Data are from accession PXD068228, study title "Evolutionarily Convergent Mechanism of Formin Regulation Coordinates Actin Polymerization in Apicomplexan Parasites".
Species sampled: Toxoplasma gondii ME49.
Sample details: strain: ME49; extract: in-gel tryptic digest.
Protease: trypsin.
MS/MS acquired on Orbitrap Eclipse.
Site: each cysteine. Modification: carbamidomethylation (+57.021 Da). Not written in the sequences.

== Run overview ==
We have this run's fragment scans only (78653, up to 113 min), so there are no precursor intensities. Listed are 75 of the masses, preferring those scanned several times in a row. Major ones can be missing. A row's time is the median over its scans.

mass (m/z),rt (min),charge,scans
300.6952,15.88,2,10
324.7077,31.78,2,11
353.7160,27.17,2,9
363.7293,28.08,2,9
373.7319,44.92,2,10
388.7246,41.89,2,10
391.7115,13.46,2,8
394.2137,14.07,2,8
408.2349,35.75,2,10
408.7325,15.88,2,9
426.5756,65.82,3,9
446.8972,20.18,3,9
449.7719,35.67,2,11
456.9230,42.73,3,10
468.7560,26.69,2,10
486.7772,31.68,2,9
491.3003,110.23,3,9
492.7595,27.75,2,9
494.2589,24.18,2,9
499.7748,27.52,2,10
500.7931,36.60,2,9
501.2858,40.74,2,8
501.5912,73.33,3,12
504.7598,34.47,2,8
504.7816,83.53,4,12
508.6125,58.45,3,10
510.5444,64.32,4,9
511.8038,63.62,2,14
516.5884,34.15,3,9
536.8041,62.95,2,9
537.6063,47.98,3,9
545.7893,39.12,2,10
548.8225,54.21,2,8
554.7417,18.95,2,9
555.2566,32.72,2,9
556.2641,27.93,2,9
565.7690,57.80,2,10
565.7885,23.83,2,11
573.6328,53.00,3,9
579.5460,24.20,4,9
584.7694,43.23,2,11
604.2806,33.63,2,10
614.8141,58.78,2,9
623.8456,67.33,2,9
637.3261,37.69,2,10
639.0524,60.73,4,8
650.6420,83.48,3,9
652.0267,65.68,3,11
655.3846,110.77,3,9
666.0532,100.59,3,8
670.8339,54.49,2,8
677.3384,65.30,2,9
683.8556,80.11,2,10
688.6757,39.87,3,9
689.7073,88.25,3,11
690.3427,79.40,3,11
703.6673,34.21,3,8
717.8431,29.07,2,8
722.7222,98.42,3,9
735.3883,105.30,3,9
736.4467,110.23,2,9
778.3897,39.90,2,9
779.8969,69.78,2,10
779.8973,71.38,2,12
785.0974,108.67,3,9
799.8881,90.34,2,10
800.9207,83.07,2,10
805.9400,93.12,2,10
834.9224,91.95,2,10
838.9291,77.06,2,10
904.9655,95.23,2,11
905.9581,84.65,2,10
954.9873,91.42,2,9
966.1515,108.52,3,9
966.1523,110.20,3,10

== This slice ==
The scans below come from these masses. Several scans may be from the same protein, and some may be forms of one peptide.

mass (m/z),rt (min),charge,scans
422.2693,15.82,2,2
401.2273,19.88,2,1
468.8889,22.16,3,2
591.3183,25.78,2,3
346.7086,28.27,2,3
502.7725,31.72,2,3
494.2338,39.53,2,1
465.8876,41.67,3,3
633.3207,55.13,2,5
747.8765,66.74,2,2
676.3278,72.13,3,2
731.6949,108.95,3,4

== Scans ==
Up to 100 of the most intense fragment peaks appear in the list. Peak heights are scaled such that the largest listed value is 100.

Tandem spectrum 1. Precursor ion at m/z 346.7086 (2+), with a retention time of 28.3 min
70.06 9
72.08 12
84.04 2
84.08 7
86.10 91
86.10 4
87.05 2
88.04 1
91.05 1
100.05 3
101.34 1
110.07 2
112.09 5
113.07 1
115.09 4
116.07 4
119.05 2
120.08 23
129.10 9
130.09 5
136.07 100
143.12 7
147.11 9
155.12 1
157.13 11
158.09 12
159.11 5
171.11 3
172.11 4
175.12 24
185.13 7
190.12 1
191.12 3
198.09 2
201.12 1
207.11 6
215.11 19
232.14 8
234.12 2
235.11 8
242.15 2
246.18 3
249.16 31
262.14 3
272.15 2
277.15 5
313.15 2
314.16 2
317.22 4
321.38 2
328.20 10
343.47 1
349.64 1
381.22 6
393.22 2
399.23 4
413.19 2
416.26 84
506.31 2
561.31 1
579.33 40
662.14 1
Best hit: no peptide assigned

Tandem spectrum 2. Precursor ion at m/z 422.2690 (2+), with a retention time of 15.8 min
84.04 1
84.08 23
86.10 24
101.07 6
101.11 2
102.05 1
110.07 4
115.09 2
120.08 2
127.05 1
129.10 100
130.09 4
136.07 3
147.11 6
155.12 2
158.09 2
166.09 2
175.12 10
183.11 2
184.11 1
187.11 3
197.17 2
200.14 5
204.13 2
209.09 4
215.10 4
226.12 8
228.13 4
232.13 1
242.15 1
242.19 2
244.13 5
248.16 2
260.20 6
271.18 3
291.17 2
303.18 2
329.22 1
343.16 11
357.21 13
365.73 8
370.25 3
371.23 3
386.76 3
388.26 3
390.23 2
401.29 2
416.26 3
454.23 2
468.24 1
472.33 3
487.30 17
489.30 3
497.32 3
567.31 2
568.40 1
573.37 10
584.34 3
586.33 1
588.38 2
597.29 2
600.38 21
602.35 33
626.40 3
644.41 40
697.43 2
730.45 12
Best hit: LKDVQLK
Estimated confidence: 0.99
Also possible: none
Peak identities: imm(Q-17) (84.04), imm(K-17) (84.08), imm(L/I) (86.10), imm(Q) (101.07), imm(K) (101.11), y1-18 (129.10), y1-17 (130.09), y1 (147.11), b2 (242.19), y2 (260.20), a3 (329.22), internal DVQ (343.16), b3 (357.21), y6^2 (365.73), y3-18 (370.25), y3-17 (371.23), y3 (388.26), b5-17 (567.31), b5 (584.34), y5 (602.35), b6 (697.43), y6 (730.45)

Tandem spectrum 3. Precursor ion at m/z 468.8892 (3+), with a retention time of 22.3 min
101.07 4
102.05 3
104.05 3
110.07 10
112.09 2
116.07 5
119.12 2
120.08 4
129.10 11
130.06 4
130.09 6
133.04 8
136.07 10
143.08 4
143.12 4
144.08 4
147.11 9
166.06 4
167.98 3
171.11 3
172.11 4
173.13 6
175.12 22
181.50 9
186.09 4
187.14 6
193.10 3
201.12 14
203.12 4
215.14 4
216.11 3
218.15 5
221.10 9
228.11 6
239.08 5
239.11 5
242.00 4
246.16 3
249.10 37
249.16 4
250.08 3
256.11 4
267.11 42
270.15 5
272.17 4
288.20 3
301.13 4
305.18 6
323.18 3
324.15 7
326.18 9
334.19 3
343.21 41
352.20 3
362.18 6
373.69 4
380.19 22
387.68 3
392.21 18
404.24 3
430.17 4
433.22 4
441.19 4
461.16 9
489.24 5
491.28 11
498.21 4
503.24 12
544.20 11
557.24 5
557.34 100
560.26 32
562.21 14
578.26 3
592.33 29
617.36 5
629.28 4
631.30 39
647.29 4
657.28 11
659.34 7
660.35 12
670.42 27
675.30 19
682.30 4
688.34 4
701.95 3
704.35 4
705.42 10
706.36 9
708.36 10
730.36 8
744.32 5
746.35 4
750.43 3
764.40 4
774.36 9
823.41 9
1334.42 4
Best hit: CYHTLVAGCPAR
Estimated confidence: 0.99
Also possible: none
Peak identities: imm(H) (110.07), imm(R-17) (112.09), a1 (133.04), imm(Y) (136.07), y3^2 (172.11), y1 (175.12), y2 (246.16), y3-17 (326.18), internal HTL-18 (334.19), y3 (343.21), internal HTL (352.20), b6^2 (387.68), b3 (461.16), y4 (503.24), b4-18 (544.20), y5 (560.26), b4 (562.21), y6 (631.30), a5 (647.29), b5-18 (657.28), b5 (675.30), y7 (730.36), b6 (774.36)

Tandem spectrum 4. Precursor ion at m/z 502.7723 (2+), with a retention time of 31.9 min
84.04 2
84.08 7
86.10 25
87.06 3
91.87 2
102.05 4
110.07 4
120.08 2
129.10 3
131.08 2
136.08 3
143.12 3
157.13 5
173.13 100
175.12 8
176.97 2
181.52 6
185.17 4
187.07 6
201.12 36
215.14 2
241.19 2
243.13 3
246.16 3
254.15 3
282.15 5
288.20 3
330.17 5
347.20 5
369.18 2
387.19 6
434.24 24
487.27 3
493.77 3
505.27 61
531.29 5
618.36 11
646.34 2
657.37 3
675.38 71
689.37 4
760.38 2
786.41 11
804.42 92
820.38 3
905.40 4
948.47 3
Best hit: SLEGIASTAR
Estimated confidence: 0.99
Also possible: none
Peak identities: imm(E-18) (84.04), imm(L/I) (86.10), imm(E) (102.05), a2 (173.13), y1 (175.12), internal EG (187.07), b2 (201.12), internal LE-28 (215.14), internal LE (243.13), y2 (246.16), b3 (330.17), y3 (347.20), b4-18 (369.18), b4 (387.19), y4 (434.24), y5-18 (487.27), precursor-18^2 (493.77), y5 (505.27), y6 (618.36), y7-18 (657.37), y7 (675.38), y8-18 (786.41), y8 (804.42)

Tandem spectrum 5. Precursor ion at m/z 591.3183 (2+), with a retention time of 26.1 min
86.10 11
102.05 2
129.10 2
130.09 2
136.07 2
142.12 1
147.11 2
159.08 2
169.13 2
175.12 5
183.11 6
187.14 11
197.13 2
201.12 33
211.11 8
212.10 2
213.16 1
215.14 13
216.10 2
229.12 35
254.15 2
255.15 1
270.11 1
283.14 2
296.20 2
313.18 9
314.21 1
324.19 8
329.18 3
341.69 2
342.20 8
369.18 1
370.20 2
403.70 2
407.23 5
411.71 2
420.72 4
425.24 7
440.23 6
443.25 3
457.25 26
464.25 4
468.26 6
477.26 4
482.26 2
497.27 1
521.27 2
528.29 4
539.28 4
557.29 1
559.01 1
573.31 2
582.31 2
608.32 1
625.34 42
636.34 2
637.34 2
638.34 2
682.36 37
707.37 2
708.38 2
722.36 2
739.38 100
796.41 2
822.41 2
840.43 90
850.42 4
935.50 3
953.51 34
Best hit: EVLTGGPAPNAR
Estimated confidence: 0.99
Also possible: none
Peak identities: imm(L/I) (86.10), a1 (102.05), internal TG (159.08), y1 (175.12), internal LT-28 (187.14), internal LT-18 (197.13), a2 (201.12), b2-18 (211.11), internal PN (212.10), internal VL (213.16), internal LT (215.14), internal TGG (216.10), b2 (229.12), internal APN (283.14), y6^2 (313.18), a3 (314.21), b3-18 (324.19), internal LTGG (329.18), y7^2 (341.69), b3 (342.20), y8^2 (370.20), y9-18^2 (411.71), y9^2 (420.72), b4-18 (425.24), y4-17 (440.23), b4 (443.25), y4 (457.25), y10-18^2 (468.26), y10^2 (477.26), b5-18 (482.26), y5 (528.29), b6-18 (539.28), b6 (557.29), precursor-18^2 (582.31), y6-17 (608.32), y6 (625.34), b7-18 (636.34), y7 (682.36), b8-18 (707.37), y8-17 (722.36), y8 (739.38), y9-18 (822.41), y9 (840.43), y10-18 (935.50), y10 (953.51)

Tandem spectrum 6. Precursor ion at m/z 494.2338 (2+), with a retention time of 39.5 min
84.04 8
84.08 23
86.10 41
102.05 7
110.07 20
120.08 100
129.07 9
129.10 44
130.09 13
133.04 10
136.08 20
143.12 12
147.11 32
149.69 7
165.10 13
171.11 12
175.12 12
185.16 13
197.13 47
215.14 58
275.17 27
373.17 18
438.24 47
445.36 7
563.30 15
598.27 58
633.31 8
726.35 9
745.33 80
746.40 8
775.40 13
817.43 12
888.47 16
Best hit: EIFCYGAK
Estimated confidence: 0.99
Also possible: none
Peak identities: imm(E-18) (84.04), imm(K-17) (84.08), imm(L/I) (86.10), a1 (102.05), imm(F) (120.08), internal GA (129.07), y1-18 (129.10), y1-17 (130.09), imm(C(cam)) (133.04), imm(Y) (136.08), y1 (147.11), a2 (215.14), y3 (275.17), y6^2 (373.17), y4 (438.24), y5 (598.27), y6 (745.33)

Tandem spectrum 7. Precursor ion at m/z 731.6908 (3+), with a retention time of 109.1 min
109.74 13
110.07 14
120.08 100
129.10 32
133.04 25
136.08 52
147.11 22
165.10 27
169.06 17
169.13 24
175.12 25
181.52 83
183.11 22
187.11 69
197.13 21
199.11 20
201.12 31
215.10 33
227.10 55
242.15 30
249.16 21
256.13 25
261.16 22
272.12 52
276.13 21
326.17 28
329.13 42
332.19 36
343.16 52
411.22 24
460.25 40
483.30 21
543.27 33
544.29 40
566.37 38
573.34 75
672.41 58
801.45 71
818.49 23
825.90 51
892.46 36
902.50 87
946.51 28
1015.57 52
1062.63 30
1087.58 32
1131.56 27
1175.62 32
Best hit: DVGALSPACFCLTEVLQNAK
Estimated confidence: 0.90
Also possible: none
Peak identities: imm(F) (120.08), y1-18 (129.10), imm(C(cam)) (133.04), y1 (147.11), a2 (187.11), y2-17 (201.12), b2 (215.10), internal LQ (242.15), internal SPA (256.13), b3 (272.12), internal PAC (329.13), y3 (332.19), b4 (343.16), y4 (460.25), b6 (543.27), y5 (573.34), y6 (672.41), y7 (801.45), y14^2 (825.90), y8 (902.50), y9 (1015.57), y10 (1175.62)

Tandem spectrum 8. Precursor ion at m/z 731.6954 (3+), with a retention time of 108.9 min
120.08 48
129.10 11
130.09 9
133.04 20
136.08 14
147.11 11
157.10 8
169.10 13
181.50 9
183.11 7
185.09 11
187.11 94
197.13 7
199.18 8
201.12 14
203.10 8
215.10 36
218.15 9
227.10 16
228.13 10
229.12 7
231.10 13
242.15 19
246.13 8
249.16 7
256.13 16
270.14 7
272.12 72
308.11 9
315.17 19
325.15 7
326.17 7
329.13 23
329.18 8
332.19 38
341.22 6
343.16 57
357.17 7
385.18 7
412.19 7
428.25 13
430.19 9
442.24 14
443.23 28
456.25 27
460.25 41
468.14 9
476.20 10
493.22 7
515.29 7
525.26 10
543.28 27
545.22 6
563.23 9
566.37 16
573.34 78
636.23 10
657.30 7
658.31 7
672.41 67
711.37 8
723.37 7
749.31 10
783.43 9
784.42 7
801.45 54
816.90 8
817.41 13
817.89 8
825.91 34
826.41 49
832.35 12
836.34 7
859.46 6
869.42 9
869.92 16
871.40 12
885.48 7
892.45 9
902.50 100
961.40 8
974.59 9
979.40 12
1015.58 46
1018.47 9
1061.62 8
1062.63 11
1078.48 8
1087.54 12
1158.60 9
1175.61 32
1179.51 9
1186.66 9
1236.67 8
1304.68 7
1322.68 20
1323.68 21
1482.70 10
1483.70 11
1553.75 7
Same precursor as scan 7 and at about the same time. The peaks in common include that scan's y4, y5, y6, y7, y8, y9, y10 and y14^2.
Best hit: DVGALSPACFCLTEVLQNAK
Estimated confidence: 0.99
Also possible: none
Peak identities: imm(F) (120.08), y1-18 (129.10), y1-17 (130.09), imm(C(cam)) (133.04), y1 (147.11), internal VG (157.10), internal PA (169.10), internal SP (185.09), a2 (187.11), y2-17 (201.12), internal TE-28 (203.10), b2 (215.10), y2 (218.15), internal VGA (228.13), internal EV (229.12), internal TE (231.10), internal LQ (242.15), internal SPA (256.13), b3 (272.12), internal CF (308.11), y3-17 (315.17), b4-18 (325.15), internal PAC (329.13), internal GALS (329.18), y3 (332.19), internal VLQ (341.22), b4 (343.16), a5 (428.25), y4-18 (442.24), y4-17 (443.23), b5 (456.25), y4 (460.25), internal CFC (468.14), internal PACF (476.20), b6-18 (525.26), b6 (543.28), y5 (573.34), internal PACFC (636.23), y6 (672.41), b8 (711.37), internal PACFCL (749.31), y7-18 (783.43), y7-17 (784.42), y7 (801.45), y14-18^2 (816.90), y14-18^2 13C (817.41), y14^2 (825.91), y14^2 13C (826.41), y15^2 (869.42), y15^2 13C (869.92), b9 (871.40), y8 (902.50), y9 (1015.58), b10 (1018.47), y10 (1175.61), y11-18 (1304.68), y11 (1322.68), y11 13C (1323.68), y12 (1482.70), y12 13C (1483.70), y13 (1553.75)

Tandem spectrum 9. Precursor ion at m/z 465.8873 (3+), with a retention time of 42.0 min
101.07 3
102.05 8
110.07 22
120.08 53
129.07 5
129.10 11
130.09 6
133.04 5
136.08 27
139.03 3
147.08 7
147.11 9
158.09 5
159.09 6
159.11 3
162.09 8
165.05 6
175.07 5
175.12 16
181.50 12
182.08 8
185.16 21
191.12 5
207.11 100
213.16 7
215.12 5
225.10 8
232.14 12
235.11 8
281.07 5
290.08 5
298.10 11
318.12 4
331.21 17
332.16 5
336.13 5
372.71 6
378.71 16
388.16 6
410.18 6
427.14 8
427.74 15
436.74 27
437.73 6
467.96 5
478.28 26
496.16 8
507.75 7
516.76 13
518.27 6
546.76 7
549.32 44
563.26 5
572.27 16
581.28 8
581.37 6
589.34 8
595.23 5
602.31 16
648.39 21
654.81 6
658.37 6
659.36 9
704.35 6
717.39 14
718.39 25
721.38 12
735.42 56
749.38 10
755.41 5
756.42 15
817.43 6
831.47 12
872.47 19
Best hit: SFECHSVAFVGR
Estimated confidence: 0.99
Also possible: none
Peak identities: imm(E) (102.05), imm(H) (110.07), imm(F) (120.08), imm(C(cam)) (133.04), y1-17 (158.09), y1 (175.12), a2 (207.11), y2-17 (215.12), internal HS (225.10), y2 (232.14), b2 (235.11), internal EC (290.08), internal CH (298.10), y3 (331.21), internal ECH (427.14), y8-18^2 (427.74), y8^2 (436.74), y4 (478.28), y9-18^2 (507.75), y9^2 (516.76), y5 (549.32), y10-18^2 (572.27), y10^2 (581.28), y6 (648.39), y11^2 (654.81), y7-17 (718.39), y7 (735.42), y8 (872.47)

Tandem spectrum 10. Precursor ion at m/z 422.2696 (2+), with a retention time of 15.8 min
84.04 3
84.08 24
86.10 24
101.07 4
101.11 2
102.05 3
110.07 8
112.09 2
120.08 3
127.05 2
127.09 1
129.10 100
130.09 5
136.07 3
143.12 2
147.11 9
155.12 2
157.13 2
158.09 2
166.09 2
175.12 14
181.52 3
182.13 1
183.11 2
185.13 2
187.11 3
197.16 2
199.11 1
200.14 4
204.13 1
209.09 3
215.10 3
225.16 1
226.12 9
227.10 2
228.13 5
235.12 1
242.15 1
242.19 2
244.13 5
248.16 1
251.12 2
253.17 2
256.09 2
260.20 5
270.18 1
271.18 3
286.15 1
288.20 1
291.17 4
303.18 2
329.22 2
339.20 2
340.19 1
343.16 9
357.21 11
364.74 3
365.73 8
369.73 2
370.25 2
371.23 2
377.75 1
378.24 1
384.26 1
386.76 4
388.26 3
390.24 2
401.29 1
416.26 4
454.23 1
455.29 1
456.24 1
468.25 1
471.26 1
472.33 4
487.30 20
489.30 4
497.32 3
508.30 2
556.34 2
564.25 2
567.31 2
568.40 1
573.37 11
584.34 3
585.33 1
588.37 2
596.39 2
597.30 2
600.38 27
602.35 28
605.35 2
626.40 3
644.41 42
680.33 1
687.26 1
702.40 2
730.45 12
The same precursor as scan 2 and at about the same time. The peaks in common include scan 2's b3, b5, y1, y2, y3, y5, y6 and y6^2.
Best hit: LKDVQLK
Estimated confidence: 0.99
Also possible: none
Peak identities: imm(Q-17) (84.04), imm(K-17) (84.08), imm(L/I) (86.10), imm(Q) (101.07), imm(K) (101.11), y1-18 (129.10), y1-17 (130.09), y1 (147.11), b2-17 (225.16), b2 (242.19), y2 (260.20), a3 (329.22), b3-18 (339.20), internal DVQ (343.16), b3 (357.21), y6^2 (365.73), y3-18 (370.25), y3-17 (371.23), y3 (388.26), internal KDVQ (471.26), a5 (556.34), b5-17 (567.31), b5 (584.34), y5-17 (585.33), y5 (602.35), y6 (730.45)

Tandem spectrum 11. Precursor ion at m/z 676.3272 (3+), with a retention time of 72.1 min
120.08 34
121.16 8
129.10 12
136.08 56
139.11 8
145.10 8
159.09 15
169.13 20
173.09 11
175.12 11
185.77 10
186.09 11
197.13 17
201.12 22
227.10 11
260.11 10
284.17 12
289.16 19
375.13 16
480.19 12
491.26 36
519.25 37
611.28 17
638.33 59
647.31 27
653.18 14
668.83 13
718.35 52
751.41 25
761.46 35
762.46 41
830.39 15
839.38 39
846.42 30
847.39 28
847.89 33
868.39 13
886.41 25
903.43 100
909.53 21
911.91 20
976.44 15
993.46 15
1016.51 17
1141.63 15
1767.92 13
Best hit: ATPVCTFAYLGQAQTENR
Estimated confidence: 0.99
Also possible: none
Peak identities: imm(F) (120.08), imm(Y) (136.08), a2 (145.10), internal PV-28 (169.13), b2 (173.09), y1 (175.12), internal GQ (186.09), internal PV (197.13), internal VC (260.11), y2 (289.16), internal CTFA (480.19), y4 (519.25), y5 (647.31), y6 (718.35), b8-18 (830.39), y7 (846.42), y8-17 (886.41), y8 (903.43), b9-18 (993.46), y9 (1016.51)

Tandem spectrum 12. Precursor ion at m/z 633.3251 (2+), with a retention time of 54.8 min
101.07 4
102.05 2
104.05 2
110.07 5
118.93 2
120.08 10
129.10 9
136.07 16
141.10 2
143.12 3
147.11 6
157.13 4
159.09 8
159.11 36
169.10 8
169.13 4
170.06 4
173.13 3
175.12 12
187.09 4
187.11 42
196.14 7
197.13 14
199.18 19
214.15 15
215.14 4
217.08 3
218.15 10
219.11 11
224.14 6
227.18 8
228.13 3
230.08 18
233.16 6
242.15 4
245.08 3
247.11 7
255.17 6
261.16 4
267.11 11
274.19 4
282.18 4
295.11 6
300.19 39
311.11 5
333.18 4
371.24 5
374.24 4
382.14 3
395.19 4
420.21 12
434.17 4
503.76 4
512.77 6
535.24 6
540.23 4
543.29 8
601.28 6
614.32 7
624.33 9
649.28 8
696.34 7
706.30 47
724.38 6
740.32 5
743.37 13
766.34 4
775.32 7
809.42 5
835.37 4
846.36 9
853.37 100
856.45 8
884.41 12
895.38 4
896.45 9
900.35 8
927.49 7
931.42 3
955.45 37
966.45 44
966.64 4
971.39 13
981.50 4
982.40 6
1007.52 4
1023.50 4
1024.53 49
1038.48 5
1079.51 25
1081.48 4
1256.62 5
Best hit: SVIIFGNDSDAK
Estimated confidence: 0.99
Also possible: none
Peak identities: imm(F) (120.08), y1-18 (129.10), y1 (147.11), a2 (159.11), b2-18 (169.10), b2 (187.11), y2 (218.15), b3-18 (282.18), b3 (300.19), y3 (333.18), internal IIF (374.24), y4 (420.21), internal FGND (434.17), y5 (535.24), y6 (649.28), y7 (706.30), y8 (853.37), y9 (966.45)

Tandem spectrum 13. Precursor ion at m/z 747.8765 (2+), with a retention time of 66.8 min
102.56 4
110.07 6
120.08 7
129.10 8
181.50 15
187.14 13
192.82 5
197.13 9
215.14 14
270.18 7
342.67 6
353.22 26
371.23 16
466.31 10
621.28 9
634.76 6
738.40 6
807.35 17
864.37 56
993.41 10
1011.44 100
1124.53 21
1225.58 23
Best hit: GVITLFGGENSSGEK
Estimated confidence: 0.90
Also possible: none
Peak identities: imm(F) (120.08), a2 (129.10), internal IT-28 (187.14), internal IT-18 (197.13), internal IT (215.14), b3 (270.18), b4-18 (353.22), b4 (371.23), b5-18 (466.31), y6 (621.28), y8 (807.35), y9 (864.37), y10 (1011.44), y11 (1124.53), y12 (1225.58)

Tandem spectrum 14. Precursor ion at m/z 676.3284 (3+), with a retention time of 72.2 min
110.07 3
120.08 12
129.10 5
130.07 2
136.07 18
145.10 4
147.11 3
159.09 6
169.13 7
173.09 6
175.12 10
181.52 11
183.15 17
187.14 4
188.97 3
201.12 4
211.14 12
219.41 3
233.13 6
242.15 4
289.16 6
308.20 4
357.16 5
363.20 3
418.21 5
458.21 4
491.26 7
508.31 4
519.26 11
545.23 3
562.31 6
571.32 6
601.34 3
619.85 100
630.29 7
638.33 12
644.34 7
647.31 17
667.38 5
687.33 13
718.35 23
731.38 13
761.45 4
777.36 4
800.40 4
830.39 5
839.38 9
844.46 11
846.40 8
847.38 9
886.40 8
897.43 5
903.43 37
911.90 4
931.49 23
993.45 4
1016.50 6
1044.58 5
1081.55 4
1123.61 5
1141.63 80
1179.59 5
The same precursor as scan 11 and at about the same time. Recurring here: scan 11's y1, y2, y4, y5, y6, y7, y8 and y9.
Best hit: ATPVCTFAYLGQAQTENR
Estimated confidence: 0.99
Also possible: none
Peak identities: imm(F) (120.08), imm(Y) (136.07), a2 (145.10), b2 (173.09), y1 (175.12), a3 (242.15), y2 (289.16), internal PVC (357.16), y3 (418.21), internal TPVC (458.21), y4 (519.26), b6 (630.29), y5 (647.31), y6 (718.35), b7 (777.36), b8-18 (830.39), y7 (846.40), y8-17 (886.40), y8 (903.43), b9-18 (993.45), y9 (1016.50), y10 (1179.59)

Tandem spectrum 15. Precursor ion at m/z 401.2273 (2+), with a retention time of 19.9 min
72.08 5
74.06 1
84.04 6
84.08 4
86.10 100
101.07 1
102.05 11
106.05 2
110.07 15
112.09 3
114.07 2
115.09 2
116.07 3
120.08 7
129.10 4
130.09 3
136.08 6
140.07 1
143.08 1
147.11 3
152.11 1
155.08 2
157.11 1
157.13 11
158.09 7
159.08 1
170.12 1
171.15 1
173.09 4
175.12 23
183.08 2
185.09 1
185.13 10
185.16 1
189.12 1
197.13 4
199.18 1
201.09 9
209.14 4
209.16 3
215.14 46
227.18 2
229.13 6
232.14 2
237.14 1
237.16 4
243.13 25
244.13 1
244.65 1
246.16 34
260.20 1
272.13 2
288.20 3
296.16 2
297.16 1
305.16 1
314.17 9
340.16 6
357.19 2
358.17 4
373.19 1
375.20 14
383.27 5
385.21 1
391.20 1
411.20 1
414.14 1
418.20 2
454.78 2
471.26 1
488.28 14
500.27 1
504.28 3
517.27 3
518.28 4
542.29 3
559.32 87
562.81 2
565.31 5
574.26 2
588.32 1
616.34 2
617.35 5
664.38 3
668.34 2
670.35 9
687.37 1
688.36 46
Best hit: LEAIEAR
Estimated confidence: 0.99
Also possible: none
Peak identities: imm(E-18) (84.04), imm(L/I) (86.10), imm(E) (102.05), imm(R-17) (112.09), y1-18 (157.11), internal AI-28 (157.13), y1-17 (158.09), internal EA-28 (173.09), y1 (175.12), internal EA-18 (183.08), internal AI (185.13), internal EA (201.09), a2 (215.14), y2-17 (229.13), b2 (243.13), y4^2 (244.65), y2 (246.16), b3-18 (296.16), b3 (314.17), y3-18 (357.19), y3-17 (358.17), y3 (375.20), internal AIEA (385.21), y4-17 (471.26), y4 (488.28), y5-17 (542.29), y5 (559.32), y6-18 (670.35), y6 (688.36)

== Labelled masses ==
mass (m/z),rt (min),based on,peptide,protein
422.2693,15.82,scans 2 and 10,LKDVQLK,Kelch repeat-containing protein (S8FEK9)
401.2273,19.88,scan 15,LEAIEAR,Kelch repeat-containing protein (S8FEK9)
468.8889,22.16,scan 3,CYHTLVAGCPAR,Kelch repeat-containing protein (S8FEK9)
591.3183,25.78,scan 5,EVLTGGPAPNAR,Kelch repeat-containing protein (S8FEK9)
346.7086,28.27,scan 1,not assigned,-
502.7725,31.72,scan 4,SLEGIASTAR,Kelch repeat-containing protein (S8FEK9)
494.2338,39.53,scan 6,EIFCYGAK,Kelch repeat-containing protein (S8FEK9)
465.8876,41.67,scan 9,SFECHSVAFVGR,Kelch repeat-containing protein (S8FEK9)
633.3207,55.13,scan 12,SVIIFGNDSDAK,Kelch repeat-containing protein (S8FEK9)
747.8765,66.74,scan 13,GVITLFGGENSSGEK,Kelch repeat-containing protein (S8FEK9)
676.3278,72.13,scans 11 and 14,ATPVCTFAYLGQAQTENR,Kelch repeat-containing protein (S8FEK9)
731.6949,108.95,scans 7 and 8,DVGALSPACFCLTEVLQNAK,Kelch repeat-containing protein (S8FEK9)

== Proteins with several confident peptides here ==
- Scans 2, 3, 4, 5, 6, 7, 8, 9, 10, 11, 12, 13, 14 and 15: 11 peptides of Kelch repeat-containing protein (TGME49_321420, S8FEK9). These scans cover residues 40-59, 63-82, 145-159, 175-186, 241-252, 370-381, 391-408, 413-422 and 497-510 of its 554 residues.